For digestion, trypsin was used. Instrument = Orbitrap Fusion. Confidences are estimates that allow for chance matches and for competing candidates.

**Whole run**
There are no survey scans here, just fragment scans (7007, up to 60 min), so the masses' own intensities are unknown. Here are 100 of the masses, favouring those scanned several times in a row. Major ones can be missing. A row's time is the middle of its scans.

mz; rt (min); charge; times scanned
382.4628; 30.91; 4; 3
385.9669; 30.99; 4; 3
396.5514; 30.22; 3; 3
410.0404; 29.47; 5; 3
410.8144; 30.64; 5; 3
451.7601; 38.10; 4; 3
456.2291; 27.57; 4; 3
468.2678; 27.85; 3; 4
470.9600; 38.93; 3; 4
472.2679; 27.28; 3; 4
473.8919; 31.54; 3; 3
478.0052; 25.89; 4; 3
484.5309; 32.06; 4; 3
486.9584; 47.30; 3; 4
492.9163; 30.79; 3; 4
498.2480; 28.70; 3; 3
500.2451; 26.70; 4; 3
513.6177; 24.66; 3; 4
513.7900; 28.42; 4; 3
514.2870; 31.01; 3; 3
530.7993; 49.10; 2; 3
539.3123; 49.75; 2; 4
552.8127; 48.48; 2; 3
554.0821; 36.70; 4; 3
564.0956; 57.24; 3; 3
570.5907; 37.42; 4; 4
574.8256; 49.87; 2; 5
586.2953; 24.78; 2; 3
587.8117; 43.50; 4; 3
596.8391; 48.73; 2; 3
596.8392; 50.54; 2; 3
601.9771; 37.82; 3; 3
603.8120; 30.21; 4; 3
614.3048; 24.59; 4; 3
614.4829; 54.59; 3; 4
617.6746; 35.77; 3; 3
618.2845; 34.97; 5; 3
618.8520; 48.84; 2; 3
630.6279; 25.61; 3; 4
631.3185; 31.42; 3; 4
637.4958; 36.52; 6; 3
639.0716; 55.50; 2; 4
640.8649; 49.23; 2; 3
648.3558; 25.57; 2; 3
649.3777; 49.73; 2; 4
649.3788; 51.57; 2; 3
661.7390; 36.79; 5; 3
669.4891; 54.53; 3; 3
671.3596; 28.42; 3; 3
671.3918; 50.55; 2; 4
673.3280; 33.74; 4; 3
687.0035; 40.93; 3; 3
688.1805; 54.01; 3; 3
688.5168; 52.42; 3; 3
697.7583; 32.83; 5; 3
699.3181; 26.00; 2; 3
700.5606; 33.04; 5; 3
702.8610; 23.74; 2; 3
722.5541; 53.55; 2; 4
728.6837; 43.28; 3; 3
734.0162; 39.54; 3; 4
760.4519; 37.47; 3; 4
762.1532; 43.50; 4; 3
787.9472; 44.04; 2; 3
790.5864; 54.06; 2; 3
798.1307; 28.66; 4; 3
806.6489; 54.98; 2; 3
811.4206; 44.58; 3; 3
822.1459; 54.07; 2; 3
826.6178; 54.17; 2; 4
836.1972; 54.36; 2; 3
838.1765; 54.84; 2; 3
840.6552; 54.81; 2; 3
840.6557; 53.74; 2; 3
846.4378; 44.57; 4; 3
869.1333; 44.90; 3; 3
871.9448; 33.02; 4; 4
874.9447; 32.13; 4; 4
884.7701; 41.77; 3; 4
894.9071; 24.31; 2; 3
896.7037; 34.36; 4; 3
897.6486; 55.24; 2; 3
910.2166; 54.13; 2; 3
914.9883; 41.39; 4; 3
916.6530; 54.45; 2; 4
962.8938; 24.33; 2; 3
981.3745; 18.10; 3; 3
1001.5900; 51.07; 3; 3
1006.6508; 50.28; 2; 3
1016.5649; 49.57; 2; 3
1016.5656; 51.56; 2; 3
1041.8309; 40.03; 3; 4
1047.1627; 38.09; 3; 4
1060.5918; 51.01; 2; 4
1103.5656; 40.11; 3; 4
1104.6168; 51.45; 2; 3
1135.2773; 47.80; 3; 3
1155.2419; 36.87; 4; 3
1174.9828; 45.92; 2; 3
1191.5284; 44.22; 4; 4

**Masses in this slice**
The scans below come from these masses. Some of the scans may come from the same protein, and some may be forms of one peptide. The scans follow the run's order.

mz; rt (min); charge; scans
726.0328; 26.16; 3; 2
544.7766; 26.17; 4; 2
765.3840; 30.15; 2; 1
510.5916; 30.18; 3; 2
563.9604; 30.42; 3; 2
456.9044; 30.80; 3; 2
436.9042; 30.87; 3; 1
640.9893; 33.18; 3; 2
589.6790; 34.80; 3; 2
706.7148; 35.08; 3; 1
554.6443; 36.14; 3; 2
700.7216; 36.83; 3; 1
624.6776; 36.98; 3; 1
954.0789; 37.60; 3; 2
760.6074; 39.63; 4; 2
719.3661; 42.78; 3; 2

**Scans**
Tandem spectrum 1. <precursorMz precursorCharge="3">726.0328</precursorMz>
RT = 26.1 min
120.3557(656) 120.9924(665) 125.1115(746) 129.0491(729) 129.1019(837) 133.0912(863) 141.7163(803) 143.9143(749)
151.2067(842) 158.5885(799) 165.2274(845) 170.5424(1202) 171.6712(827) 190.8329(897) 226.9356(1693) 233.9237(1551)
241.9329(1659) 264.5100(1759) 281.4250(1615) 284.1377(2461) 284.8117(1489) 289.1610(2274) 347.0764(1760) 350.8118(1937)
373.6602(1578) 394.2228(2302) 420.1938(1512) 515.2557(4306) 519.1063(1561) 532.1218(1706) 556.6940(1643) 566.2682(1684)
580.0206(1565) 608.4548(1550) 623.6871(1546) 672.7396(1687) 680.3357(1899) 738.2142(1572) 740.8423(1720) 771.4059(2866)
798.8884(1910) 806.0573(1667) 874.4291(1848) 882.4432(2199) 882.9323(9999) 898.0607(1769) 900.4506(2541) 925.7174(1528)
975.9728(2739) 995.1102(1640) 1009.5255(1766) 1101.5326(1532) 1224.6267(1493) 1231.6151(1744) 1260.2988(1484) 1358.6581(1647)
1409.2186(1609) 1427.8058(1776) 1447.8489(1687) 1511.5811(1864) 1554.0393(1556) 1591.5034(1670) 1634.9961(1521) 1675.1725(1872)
Assignments:
m/z 289.16: y2
m/z 515.26: y4
m/z 771.41: y6
m/z 900.45: y7
m/z 1358.66: y12
m/z 798.89: y14++
m/z 882.93: y16++
m/z 975.97: y17++
m/z 882.44: y7-H2O
m/z 394.22: b3-H2O
m/z 566.27: b11-NH3++
Proposed sequence: KPWPATHGADSKEKQPENR
Confidence: 90%

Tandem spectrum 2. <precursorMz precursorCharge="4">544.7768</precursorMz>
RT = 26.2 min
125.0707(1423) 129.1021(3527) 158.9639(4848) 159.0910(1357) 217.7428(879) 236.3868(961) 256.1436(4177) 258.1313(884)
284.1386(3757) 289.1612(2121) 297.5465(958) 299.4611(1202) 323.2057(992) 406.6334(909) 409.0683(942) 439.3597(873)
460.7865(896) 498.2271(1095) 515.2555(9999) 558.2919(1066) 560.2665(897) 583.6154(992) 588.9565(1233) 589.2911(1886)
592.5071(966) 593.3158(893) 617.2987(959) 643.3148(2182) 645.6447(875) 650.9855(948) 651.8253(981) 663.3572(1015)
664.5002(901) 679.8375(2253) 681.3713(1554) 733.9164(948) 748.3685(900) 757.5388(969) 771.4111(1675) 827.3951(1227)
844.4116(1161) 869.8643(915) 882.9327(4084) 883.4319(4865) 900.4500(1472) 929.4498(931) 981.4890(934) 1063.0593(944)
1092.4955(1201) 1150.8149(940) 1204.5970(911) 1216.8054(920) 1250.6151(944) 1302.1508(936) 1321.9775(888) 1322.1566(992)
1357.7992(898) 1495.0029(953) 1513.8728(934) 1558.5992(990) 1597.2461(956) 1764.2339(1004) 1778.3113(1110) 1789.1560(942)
The same neutral mass as scan 1, at another charge and at about the same time. Shared peaks include scan 1's y2, y4, y6, y7 and y16++.
Assignments:
m/z 289.16: y2
m/z 515.26: y4
m/z 258.13: y4++
m/z 643.31: y5
m/z 771.41: y6
m/z 900.45: y7
m/z 558.29: y9++
m/z 679.84: y12++
m/z 748.37: y13++
m/z 882.93: y16++
m/z 588.96: y16+++
m/z 650.99: y17+++
m/z 681.37: b6
m/z 498.23: y4-NH3
m/z 883.43: y7-NH3
m/z 663.36: b6-H2O
m/z 256.14: internal PW-CO
m/z 284.14: internal PW
m/z 159.09: imm. W
m/z 589.29: y16+++ 13C
Proposed sequence: KPWPATHGADSKEKQPENR
Confidence: 99%

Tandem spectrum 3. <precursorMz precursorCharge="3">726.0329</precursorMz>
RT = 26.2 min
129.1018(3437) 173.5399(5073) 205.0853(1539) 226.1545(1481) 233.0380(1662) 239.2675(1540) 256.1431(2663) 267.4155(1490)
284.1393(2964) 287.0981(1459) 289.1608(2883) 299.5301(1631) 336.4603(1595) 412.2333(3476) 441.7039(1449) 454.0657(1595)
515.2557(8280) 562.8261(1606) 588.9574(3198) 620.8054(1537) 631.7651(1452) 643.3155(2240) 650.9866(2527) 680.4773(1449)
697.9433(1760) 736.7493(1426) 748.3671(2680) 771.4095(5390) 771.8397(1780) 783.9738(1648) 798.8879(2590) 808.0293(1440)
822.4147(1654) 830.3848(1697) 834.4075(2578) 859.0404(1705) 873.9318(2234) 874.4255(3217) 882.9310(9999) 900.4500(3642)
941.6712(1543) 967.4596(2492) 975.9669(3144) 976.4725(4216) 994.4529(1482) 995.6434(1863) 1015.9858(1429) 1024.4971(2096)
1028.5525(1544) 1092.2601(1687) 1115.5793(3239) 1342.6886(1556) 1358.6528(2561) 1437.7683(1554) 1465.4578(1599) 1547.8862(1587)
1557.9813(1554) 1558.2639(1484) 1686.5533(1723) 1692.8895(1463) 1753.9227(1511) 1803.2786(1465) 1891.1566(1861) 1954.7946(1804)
Same precursor as scan 1 and at about the same time. Shared peaks include that scan's y2, y4, y6, y7, y12, y14++, y16++ and y17++.
Assignments:
m/z 289.16: y2
m/z 515.26: y4
m/z 643.32: y5
m/z 771.41: y6
m/z 900.45: y7
m/z 1028.55: y8
m/z 1115.58: y9
m/z 1358.65: y12
m/z 748.37: y13++
m/z 798.89: y14++
m/z 834.41: y15++
m/z 882.93: y16++
m/z 588.96: y16+++
m/z 975.97: y17++
m/z 650.99: y17+++
m/z 1024.50: y18++
m/z 226.15: b2
m/z 412.23: b3
m/z 873.93: y16-H2O++
m/z 874.43: y16-NH3++
m/z 967.46: y17-NH3++
m/z 1015.99: y18-NH3++
m/z 822.41: b15-H2O++
m/z 256.14: internal PW-CO
m/z 284.14: internal PW
m/z 976.47: y17++ 13C
Proposed sequence: KPWPATHGADSKEKQPENR
Confidence: 99%

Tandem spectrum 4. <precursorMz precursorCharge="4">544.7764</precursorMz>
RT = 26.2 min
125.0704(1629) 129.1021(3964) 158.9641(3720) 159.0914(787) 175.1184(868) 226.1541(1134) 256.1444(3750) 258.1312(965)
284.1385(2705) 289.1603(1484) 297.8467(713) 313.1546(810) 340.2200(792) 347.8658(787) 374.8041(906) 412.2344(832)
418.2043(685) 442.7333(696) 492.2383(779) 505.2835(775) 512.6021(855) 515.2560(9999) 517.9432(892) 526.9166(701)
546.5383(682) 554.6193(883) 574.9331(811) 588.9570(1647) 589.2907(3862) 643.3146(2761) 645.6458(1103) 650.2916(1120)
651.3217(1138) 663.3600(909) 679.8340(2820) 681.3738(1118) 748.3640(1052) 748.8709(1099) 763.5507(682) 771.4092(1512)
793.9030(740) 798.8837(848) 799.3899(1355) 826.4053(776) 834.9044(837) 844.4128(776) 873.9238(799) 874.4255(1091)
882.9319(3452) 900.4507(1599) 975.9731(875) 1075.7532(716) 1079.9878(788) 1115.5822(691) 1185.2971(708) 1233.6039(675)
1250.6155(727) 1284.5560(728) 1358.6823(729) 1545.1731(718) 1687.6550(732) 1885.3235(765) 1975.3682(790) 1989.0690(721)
Same neutral mass as scan 1, in a different charge state and at about the same time. Recurring here: that scan's y2, y4, y6, y7, y14++, y16++ and y17++.
Assignments:
m/z 175.12: y1
m/z 289.16: y2
m/z 418.20: y3
m/z 515.26: y4
m/z 258.13: y4++
m/z 643.31: y5
m/z 771.41: y6
m/z 900.45: y7
m/z 1115.58: y9
m/z 651.32: y11++
m/z 679.83: y12++
m/z 748.36: y13++
m/z 798.88: y14++
m/z 882.93: y16++
m/z 588.96: y16+++
m/z 975.97: y17++
m/z 226.15: b2
m/z 412.23: b3
m/z 681.37: b6
m/z 554.62: b15+++
m/z 313.15: y5-H2O++
m/z 873.92: y16-H2O++
m/z 874.43: y16-NH3++
m/z 663.36: b6-H2O
m/z 256.14: internal PW-CO
m/z 284.14: internal PW
m/z 159.09: imm. W
m/z 748.87: y13++ 13C
m/z 799.39: y14++ 13C
Proposed sequence: KPWPATHGADSKEKQPENR
Confidence: 99%

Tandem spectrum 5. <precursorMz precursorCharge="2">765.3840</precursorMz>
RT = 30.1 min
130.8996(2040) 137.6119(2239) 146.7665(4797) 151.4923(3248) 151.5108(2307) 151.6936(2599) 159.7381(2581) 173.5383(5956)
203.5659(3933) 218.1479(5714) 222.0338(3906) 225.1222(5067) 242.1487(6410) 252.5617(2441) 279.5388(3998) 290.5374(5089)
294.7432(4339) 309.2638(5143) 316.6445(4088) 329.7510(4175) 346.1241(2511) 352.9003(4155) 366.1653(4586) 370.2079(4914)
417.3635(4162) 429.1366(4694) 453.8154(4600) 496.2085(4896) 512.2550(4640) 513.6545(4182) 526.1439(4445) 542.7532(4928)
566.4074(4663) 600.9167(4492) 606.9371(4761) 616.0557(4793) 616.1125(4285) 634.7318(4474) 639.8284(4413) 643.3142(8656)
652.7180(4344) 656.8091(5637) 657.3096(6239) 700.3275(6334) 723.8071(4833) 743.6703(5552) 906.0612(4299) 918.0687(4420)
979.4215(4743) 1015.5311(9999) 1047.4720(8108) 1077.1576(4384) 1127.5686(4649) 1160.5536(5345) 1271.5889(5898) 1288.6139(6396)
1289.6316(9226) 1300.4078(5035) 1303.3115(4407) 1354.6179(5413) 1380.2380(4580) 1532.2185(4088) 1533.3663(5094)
Assignments:
m/z 218.15: y2
m/z 1047.47: y8
m/z 1160.55: y9
m/z 1288.61: y10
m/z 242.15: b2
m/z 370.21: b3
m/z 1015.53: b8
m/z 656.81: b10++
m/z 1271.59: y10-NH3
m/z 700.33: y11-NH3++
m/z 225.12: b2-NH3
m/z 657.31: b10++ 13C
Proposed sequence: IQQLNFRDC(+57.02)HAK
Confidence: 90%

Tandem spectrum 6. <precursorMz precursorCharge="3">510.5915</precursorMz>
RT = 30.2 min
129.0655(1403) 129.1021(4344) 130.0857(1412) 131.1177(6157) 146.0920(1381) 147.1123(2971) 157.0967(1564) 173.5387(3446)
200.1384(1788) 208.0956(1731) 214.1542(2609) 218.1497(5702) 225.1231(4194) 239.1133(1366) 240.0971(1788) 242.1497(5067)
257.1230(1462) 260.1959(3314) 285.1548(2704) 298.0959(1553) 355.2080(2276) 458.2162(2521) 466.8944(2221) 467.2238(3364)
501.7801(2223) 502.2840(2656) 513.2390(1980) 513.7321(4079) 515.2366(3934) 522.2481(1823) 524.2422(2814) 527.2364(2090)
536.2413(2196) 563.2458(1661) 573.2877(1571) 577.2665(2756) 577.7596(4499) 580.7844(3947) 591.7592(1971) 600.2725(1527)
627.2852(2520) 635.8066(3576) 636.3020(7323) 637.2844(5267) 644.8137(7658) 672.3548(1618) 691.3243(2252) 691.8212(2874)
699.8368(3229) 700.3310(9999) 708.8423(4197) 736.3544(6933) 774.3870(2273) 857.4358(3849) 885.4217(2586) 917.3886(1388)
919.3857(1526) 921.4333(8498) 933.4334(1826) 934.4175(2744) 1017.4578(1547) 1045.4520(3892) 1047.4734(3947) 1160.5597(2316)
Same neutral mass as scan 5, at another charge and at about the same time. Recurring here: scan 5's b2, y2, y8 and y9.
Assignments:
m/z 147.11: y1
m/z 218.15: y2
m/z 355.21: y3
m/z 515.24: y4
m/z 933.43: y7
m/z 467.22: y7++
m/z 1047.47: y8
m/z 524.24: y8++
m/z 1160.56: y9
m/z 580.78: y9++
m/z 644.81: y10++
m/z 708.84: y11++
m/z 242.15: b2
m/z 129.10: y1-H2O
m/z 130.09: y1-NH3
m/z 200.14: y2-H2O
m/z 458.22: y7-H2O++
m/z 635.81: y10-H2O++
m/z 636.30: y10-NH3++
m/z 699.84: y11-H2O++
m/z 700.33: y11-NH3++
m/z 225.12: b2-NH3
m/z 214.15: a2
m/z 257.12: internal QQ
m/z 298.10: internal C(+57.02)H
Proposed sequence: IQQLNFRDC(+57.02)HAK
Confidence: 99%

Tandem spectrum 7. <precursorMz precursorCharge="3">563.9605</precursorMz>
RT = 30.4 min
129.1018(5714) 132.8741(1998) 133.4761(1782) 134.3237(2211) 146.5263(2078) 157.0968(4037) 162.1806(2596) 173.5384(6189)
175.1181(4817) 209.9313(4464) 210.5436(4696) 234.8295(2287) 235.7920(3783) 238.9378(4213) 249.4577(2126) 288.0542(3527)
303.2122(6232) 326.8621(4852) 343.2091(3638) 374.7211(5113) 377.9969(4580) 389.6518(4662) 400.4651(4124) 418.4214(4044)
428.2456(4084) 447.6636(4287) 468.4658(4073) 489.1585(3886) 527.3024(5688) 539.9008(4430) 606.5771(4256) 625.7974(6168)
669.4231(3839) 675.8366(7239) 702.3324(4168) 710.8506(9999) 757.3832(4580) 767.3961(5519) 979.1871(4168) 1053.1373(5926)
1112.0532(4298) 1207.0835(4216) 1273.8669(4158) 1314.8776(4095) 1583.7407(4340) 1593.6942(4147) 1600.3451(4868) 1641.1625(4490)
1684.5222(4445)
Assignments:
m/z 175.12: y1
m/z 303.21: y2
m/z 527.30: y4
m/z 757.38: y6
m/z 710.85: y12++
m/z 767.40: y13++
m/z 157.10: b2
m/z 625.80: b12++
m/z 702.33: y12-NH3++
m/z 129.10: a2
m/z 343.21: internal VSR
Proposed sequence: GVLAVVSRC(+47.98)ETSHKR
Confidence: 80%

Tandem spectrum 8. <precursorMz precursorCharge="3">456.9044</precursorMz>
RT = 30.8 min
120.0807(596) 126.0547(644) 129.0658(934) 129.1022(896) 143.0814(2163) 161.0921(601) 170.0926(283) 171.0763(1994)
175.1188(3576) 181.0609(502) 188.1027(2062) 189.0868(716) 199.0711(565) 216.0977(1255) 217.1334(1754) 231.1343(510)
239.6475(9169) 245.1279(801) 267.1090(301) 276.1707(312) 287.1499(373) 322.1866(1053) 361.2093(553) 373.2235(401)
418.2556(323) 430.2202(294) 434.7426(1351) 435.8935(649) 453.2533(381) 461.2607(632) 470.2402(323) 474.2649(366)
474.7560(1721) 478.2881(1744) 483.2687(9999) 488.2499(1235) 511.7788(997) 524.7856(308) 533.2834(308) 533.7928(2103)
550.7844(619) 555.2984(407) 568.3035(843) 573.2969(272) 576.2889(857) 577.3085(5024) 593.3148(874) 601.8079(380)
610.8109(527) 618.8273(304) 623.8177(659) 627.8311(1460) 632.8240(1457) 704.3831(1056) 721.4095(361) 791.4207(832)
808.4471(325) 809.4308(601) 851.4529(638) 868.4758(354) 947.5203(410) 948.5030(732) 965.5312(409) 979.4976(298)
Assignments:
m/z 175.12: y1
m/z 478.29: y3
m/z 239.65: y3++
m/z 593.31: y4
m/z 721.41: y5
m/z 361.21: y5++
m/z 868.48: y6
m/z 434.74: y6++
m/z 965.53: y7
m/z 483.27: y7++
m/z 533.79: y8++
m/z 577.31: y9++
m/z 627.83: y10++
m/z 216.10: b2
m/z 461.26: y3-NH3
m/z 231.13: y3-NH3++
m/z 576.29: y4-NH3
m/z 704.38: y5-NH3
m/z 851.45: y6-NH3
m/z 947.52: y7-H2O
m/z 948.50: y7-NH3
m/z 474.26: y7-H2O++
m/z 474.76: y7-NH3++
m/z 524.79: y8-H2O++
m/z 568.30: y9-H2O++
m/z 618.83: y10-H2O++
m/z 199.07: b2-NH3
m/z 188.10: a2
m/z 161.09: internal TS-CO
m/z 171.08: internal TS-H2O
m/z 189.09: internal TS
m/z 217.13: internal PF-CO
m/z 245.13: internal PF
m/z 276.17: internal FK
m/z 373.22: internal PFK
m/z 488.25: internal PFKD
m/z 791.42: internal PFKDFR
m/z 120.08: imm. F
Proposed sequence: NTSTPFKDFRR
Confidence: 99%

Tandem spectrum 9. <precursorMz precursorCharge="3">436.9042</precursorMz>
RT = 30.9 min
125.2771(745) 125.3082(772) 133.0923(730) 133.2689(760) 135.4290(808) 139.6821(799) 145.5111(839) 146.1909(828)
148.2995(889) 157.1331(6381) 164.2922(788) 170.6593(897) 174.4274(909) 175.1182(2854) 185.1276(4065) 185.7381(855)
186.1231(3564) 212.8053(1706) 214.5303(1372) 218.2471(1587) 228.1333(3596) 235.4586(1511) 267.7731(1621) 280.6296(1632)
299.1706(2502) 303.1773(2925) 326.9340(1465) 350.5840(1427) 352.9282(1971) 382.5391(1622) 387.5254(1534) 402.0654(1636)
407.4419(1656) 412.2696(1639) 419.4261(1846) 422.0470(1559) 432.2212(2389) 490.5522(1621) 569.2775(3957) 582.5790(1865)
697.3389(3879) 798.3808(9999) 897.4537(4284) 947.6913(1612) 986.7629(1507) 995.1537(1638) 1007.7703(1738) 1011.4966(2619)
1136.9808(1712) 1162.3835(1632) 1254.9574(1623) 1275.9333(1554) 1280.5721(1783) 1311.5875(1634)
Assignments:
m/z 175.12: y1
m/z 303.18: y2
m/z 432.22: y3
m/z 569.28: y4
m/z 697.34: y5
m/z 798.38: y6
m/z 897.45: y7
m/z 1011.50: y8
m/z 185.13: b2
m/z 157.13: a2
m/z 299.17: internal ALN
Proposed sequence: IALNVTQHEQR
Confidence: 99%

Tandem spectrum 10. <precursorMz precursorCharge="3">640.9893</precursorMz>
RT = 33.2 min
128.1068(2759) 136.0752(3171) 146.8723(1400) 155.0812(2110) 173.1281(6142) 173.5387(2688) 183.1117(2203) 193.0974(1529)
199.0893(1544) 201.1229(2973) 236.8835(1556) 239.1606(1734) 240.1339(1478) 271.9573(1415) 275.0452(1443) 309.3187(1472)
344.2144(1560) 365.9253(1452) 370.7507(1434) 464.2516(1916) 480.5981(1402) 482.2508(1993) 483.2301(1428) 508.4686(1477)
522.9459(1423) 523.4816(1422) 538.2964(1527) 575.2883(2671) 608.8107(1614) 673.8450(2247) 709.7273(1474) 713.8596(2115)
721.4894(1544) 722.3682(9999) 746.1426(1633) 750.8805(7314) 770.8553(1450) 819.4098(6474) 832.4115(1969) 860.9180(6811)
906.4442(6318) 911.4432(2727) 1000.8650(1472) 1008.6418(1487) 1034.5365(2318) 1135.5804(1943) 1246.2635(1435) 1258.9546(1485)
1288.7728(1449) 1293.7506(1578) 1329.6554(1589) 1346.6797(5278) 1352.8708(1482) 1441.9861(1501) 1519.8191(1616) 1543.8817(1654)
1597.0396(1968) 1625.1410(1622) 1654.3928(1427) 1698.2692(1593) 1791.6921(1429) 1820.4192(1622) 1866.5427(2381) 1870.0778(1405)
Assignments:
m/z 722.37: y6
m/z 819.41: y7
m/z 906.44: y8
m/z 1034.54: y9
m/z 1135.58: y10
m/z 750.88: y14++
m/z 832.41: y15++
m/z 860.92: y16++
m/z 911.44: y17++
m/z 201.12: b2
m/z 575.29: b6
m/z 1346.68: b13
m/z 673.85: b13++
m/z 713.86: y13-NH3++
m/z 183.11: b2-H2O
m/z 240.13: b3-H2O
m/z 1329.66: b13-NH3
m/z 173.13: a2
m/z 155.08: internal GP
m/z 538.30: internal PPNTK
m/z 136.08: imm. Y
Proposed sequence: VTGYGPPNTKSPFSQANR
Confidence: 99%

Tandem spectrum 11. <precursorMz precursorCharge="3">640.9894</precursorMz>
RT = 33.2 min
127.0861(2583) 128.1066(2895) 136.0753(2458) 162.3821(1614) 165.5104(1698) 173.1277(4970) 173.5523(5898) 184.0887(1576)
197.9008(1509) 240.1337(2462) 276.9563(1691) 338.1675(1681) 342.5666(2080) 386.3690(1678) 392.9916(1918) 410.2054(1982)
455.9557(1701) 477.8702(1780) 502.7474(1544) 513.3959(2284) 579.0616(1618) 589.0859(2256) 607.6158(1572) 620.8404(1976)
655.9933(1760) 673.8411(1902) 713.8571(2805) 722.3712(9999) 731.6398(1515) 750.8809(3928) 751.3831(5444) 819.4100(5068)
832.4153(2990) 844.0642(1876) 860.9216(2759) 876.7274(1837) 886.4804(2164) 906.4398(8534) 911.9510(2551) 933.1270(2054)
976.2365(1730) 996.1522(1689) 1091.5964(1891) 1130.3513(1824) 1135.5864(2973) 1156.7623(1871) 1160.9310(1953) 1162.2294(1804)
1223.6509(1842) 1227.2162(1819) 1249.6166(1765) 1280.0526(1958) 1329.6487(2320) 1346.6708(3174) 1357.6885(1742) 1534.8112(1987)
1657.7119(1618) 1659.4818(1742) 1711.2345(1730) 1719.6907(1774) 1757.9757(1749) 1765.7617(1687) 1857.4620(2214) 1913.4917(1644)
Same precursor as scan 10 and at about the same time. The peaks in common include scan 10's b13, b13++, y7, y8, y10, y14++, y15++ and y16++.
Assignments:
m/z 819.41: y7
m/z 410.21: y7++
m/z 906.44: y8
m/z 1135.59: y10
m/z 1249.62: y11
m/z 750.88: y14++
m/z 832.42: y15++
m/z 860.92: y16++
m/z 1346.67: b13
m/z 673.84: b13++
m/z 713.86: y13-NH3++
m/z 240.13: b3-H2O
m/z 1329.65: b13-NH3
m/z 173.13: a2
m/z 136.08: imm. Y
m/z 751.38: y14++ 13C
Proposed sequence: VTGYGPPNTKSPFSQANR
Confidence: 99%

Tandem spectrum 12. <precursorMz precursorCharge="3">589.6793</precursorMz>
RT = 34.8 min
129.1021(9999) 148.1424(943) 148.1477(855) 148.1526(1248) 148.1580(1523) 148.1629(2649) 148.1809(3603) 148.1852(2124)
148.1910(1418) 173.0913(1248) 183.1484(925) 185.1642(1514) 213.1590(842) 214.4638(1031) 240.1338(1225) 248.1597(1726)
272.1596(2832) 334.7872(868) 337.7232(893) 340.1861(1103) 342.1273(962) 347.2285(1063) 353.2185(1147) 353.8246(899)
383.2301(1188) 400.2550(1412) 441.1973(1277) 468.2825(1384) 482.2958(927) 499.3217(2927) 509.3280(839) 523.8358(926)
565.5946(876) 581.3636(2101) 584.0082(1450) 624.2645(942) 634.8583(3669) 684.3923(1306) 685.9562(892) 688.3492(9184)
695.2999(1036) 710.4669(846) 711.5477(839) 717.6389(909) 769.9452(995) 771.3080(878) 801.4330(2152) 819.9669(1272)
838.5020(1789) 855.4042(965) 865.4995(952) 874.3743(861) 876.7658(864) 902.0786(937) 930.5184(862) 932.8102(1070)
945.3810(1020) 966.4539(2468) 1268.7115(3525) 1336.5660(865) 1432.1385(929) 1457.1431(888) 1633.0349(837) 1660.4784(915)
Assignments:
m/z 248.16: y2
m/z 347.23: y3
m/z 688.35: y6
m/z 801.43: y7
m/z 1268.71: y11
m/z 634.86: y11++
m/z 684.39: y12++
m/z 819.97: y15++
m/z 400.26: b4
m/z 499.32: b5
m/z 838.50: b8
m/z 129.10: y1-H2O
m/z 383.23: b4-NH3
m/z 482.30: b5-NH3
m/z 584.01: precursor-NH3+++
m/z 272.16: internal TAV
m/z 340.19: internal PLE
m/z 342.13: internal PED
m/z 441.20: internal PEDV
m/z 468.28: internal PLEK
m/z 581.36: internal PLEKL
Proposed sequence: KTAVVPLEKLPEDVTK
Confidence: 99%

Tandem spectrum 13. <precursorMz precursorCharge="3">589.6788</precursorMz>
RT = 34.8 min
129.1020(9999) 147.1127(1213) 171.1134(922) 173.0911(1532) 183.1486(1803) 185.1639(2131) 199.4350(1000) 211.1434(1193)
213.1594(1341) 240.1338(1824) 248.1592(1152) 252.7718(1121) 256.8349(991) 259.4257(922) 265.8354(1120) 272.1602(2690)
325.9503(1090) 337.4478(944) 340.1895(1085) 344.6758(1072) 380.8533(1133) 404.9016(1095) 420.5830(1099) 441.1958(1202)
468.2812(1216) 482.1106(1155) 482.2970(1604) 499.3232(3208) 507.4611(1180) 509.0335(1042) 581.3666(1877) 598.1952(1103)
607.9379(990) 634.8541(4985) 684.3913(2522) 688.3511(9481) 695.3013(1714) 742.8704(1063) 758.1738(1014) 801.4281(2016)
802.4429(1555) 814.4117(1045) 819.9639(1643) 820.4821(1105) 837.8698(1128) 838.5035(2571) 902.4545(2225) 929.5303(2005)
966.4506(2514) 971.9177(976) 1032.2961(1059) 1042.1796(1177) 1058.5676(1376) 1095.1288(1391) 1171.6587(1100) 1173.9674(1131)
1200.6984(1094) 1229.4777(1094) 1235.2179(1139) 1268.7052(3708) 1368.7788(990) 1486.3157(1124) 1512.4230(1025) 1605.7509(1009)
The same precursor as scan 12 and at about the same time. Recurring here: scan 12's b8, y2, y6, y7, y11, y11++, y12++ and y15++.
Assignments:
m/z 147.11: y1
m/z 248.16: y2
m/z 688.35: y6
m/z 344.68: y6++
m/z 801.43: y7
m/z 929.53: y8
m/z 1058.57: y9
m/z 1171.66: y10
m/z 1268.71: y11
m/z 634.85: y11++
m/z 684.39: y12++
m/z 819.96: y15++
m/z 499.32: b5
m/z 838.50: b8
m/z 129.10: y1-H2O
m/z 482.30: b5-NH3
m/z 820.48: b8-H2O
m/z 802.44: b15-NH3++
m/z 272.16: internal TAV
m/z 441.20: internal PEDV
m/z 468.28: internal PLEK
m/z 581.37: internal PLEKL
Proposed sequence: KTAVVPLEKLPEDVTK
Confidence: 99%

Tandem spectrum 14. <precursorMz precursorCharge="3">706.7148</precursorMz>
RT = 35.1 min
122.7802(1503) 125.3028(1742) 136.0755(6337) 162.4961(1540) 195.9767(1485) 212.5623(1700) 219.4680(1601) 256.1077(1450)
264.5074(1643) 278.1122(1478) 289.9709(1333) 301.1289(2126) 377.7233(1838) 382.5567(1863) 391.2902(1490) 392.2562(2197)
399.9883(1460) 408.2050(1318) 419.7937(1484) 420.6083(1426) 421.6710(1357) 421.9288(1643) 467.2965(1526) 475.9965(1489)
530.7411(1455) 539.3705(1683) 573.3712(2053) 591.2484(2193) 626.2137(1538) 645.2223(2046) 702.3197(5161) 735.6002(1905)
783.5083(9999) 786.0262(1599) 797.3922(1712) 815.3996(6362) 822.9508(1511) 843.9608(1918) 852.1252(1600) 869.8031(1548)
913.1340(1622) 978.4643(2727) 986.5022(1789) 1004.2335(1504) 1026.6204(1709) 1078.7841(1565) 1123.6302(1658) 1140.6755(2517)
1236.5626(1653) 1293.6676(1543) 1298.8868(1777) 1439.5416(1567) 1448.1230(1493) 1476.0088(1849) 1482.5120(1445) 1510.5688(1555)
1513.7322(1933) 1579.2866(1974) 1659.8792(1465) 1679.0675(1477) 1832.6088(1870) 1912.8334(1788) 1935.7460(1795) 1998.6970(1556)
Assignments:
m/z 573.37: y5
m/z 783.51: y7
m/z 392.26: y7++
m/z 1026.62: y10
m/z 1140.68: y11
m/z 301.13: b2
m/z 702.32: b6
m/z 815.40: b7
m/z 408.21: b7++
m/z 978.46: b8
m/z 1236.56: b11
m/z 843.96: y16-H2O++
m/z 797.39: b7-H2O
m/z 467.30: internal PLQK
m/z 136.08: imm. Y
Proposed sequence: HYLSSNLYNSGVPLQKVAK
Confidence: 99%

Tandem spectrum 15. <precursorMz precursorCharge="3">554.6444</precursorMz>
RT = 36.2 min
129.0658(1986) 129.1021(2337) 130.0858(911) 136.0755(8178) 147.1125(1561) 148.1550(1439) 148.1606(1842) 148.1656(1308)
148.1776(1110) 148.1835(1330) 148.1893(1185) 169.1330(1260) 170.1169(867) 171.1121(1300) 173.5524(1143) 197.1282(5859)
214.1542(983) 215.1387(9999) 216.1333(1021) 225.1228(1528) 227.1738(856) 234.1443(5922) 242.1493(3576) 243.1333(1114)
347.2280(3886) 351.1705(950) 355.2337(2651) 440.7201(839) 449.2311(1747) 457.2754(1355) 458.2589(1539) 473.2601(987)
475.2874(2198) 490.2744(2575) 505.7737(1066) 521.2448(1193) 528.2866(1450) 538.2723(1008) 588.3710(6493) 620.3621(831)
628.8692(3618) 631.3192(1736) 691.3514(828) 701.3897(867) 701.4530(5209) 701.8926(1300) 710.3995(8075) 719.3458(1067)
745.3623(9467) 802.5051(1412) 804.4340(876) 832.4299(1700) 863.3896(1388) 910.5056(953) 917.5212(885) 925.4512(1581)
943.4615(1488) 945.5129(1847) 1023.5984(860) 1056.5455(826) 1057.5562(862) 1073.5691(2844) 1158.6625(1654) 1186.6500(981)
Assignments:
m/z 147.11: y1
m/z 234.14: y2
m/z 347.23: y3
m/z 475.29: y4
m/z 588.37: y5
m/z 701.45: y6
m/z 802.51: y7
m/z 628.87: y11++
m/z 710.40: y12++
m/z 243.13: b2
m/z 129.10: y1-H2O
m/z 130.09: y1-NH3
m/z 216.13: y2-H2O
m/z 457.28: y4-H2O
m/z 458.26: y4-NH3
m/z 701.39: y12-H2O++
m/z 701.89: y12-NH3++
m/z 225.12: b2-H2O
m/z 631.32: b5-H2O
m/z 745.36: b6-H2O
m/z 943.46: b8-H2O
m/z 1056.55: b9-H2O
m/z 215.14: a2
m/z 214.15: internal LQ-CO
m/z 227.17: internal IL
m/z 242.15: internal LQ
m/z 355.23: internal ILQ
m/z 521.24: internal YSRN
m/z 136.08: imm. Y
m/z 1057.56: b9-H2O 13C
Proposed sequence: EIYSRNPTILQISK
Confidence: 99%

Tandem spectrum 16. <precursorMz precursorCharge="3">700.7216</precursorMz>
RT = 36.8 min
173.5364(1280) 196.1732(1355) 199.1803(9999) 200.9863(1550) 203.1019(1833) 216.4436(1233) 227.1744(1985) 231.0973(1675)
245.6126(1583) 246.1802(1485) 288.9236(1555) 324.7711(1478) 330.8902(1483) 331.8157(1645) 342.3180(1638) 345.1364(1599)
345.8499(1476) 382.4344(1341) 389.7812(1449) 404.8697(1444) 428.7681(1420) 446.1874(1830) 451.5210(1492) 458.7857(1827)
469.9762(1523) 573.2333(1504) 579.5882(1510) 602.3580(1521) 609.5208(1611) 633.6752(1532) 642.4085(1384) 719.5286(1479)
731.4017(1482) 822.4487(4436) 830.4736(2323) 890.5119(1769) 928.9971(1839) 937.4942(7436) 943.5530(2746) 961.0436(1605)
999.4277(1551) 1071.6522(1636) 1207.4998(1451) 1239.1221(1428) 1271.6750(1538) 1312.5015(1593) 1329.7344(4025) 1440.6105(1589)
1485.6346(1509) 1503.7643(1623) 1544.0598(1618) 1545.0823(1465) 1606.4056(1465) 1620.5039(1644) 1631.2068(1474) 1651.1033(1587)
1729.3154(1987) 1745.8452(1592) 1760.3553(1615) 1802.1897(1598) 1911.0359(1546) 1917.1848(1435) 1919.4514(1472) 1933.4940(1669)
Assignments:
m/z 246.18: y2
m/z 602.36: y5
m/z 731.40: y6
m/z 830.47: y7
m/z 943.55: y8
m/z 1071.65: y9
m/z 1329.73: y11
m/z 822.45: y14++
m/z 937.49: y16++
m/z 227.17: b2
m/z 199.18: a2
m/z 345.14: internal TEN
m/z 446.19: internal TENT
Proposed sequence: LITENTVEEKIVERAEVK
Confidence: 99%

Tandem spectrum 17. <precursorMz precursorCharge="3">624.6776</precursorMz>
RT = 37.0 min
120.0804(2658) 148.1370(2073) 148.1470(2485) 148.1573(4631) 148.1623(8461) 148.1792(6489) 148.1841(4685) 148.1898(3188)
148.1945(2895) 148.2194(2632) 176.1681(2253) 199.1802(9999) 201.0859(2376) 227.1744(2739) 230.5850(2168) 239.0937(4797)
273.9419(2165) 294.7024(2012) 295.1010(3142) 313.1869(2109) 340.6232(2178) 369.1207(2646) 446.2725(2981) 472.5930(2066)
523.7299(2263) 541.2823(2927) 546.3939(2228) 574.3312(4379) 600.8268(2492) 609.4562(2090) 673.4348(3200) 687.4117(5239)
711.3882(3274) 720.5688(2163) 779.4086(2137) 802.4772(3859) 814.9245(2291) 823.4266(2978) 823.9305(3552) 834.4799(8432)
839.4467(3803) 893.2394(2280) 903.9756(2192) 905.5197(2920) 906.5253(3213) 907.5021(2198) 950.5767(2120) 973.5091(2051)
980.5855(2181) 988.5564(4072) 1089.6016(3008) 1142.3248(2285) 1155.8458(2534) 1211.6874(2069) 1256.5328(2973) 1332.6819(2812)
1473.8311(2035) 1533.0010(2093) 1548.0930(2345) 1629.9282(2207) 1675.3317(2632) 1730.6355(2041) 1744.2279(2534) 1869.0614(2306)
Assignments:
m/z 446.27: y4
m/z 574.33: y5
m/z 687.41: y6
m/z 834.48: y7
m/z 905.52: y8
m/z 541.28: b4
m/z 711.39: b6
m/z 839.45: b7
m/z 600.83: y11-H2O++
m/z 120.08: imm. F
m/z 906.53: y8 13C
Proposed sequence: QRQQLGQQAFLQAVTR
Confidence: 99%

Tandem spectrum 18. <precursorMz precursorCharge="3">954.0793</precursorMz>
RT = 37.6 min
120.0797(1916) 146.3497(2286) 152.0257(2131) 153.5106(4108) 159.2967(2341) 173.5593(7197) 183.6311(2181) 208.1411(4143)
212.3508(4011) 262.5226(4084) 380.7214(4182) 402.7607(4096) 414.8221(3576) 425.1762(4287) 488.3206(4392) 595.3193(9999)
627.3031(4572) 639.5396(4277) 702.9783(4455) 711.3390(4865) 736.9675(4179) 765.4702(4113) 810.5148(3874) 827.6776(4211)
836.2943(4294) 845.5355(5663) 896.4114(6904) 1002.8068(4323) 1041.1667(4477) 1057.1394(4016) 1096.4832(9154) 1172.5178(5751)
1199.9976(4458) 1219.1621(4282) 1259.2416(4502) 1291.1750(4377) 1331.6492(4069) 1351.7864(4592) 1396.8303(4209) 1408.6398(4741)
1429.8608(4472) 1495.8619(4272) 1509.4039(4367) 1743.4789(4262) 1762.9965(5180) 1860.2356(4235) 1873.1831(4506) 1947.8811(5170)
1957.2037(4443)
Assignments:
m/z 595.32: y4
m/z 896.41: y7
m/z 1172.52: y9
m/z 1096.48: b11
m/z 120.08: imm. F
Proposed sequence: AFSM(+15.99)DTPGATTDSVYQFEGEDYREK
Confidence: 60%

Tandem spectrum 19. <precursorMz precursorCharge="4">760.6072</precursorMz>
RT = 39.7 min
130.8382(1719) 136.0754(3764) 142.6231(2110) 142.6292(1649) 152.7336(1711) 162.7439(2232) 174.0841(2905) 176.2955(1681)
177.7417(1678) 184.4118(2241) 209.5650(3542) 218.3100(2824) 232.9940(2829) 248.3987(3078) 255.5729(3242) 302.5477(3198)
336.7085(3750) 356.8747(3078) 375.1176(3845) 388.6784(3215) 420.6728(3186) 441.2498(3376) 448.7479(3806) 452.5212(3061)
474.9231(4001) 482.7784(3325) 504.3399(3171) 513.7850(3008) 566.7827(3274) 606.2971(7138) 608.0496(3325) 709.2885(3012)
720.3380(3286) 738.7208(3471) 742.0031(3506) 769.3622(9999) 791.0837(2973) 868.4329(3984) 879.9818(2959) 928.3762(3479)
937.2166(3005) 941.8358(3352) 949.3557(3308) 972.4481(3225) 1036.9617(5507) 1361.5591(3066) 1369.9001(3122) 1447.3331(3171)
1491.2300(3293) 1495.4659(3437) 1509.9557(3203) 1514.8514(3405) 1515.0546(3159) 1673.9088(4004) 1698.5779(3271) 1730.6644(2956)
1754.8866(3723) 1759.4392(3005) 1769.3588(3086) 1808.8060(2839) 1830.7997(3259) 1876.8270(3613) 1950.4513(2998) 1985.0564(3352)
Assignments:
m/z 606.30: y5
m/z 769.36: y6
m/z 868.43: y7
m/z 720.34: y12++
m/z 972.45: b17++
m/z 1036.96: b18++
m/z 136.08: imm. Y
Proposed sequence: YASDDYIPRHEGVPVDEEVVYGSWTR
Confidence: 60%

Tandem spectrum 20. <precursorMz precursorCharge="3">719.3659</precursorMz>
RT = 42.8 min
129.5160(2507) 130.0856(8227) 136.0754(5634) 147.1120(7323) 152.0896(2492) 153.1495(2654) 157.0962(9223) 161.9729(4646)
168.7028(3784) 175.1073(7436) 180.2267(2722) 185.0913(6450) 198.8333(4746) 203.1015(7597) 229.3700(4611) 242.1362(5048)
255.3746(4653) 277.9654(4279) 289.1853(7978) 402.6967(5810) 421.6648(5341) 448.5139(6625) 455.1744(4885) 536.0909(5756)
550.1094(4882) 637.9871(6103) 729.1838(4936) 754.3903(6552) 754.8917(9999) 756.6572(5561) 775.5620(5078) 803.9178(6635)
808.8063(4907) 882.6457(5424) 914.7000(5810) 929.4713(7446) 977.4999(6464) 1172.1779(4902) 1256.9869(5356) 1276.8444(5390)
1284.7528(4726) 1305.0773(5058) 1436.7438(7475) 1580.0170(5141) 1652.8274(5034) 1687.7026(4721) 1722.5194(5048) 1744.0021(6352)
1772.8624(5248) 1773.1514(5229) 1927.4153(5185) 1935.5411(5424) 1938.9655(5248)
Assignments: no ion series assigned
Proposed sequence: none found

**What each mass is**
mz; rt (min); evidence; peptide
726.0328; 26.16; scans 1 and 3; KPWPATHGADSKEKQPENR
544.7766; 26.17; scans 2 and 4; KPWPATHGADSKEKQPENR
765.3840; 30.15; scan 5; IQQLNFRDC(+57.02)HAK
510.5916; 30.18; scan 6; IQQLNFRDC(+57.02)HAK
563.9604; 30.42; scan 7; GVLAVVSRC(+47.98)ETSHKR (uncertain)
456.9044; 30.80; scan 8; NTSTPFKDFRR
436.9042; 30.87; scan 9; IALNVTQHEQR
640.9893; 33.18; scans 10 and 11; VTGYGPPNTKSPFSQANR
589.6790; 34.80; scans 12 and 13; KTAVVPLEKLPEDVTK
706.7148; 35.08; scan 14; HYLSSNLYNSGVPLQKVAK
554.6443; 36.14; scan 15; EIYSRNPTILQISK
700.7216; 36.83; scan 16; LITENTVEEKIVERAEVK
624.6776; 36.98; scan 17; QRQQLGQQAFLQAVTR
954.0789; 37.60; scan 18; AFSM(+15.99)DTPGATTDSVYQFEGEDYREK (uncertain)
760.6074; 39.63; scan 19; YASDDYIPRHEGVPVDEEVVYGSWTR (uncertain)
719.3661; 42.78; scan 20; not assigned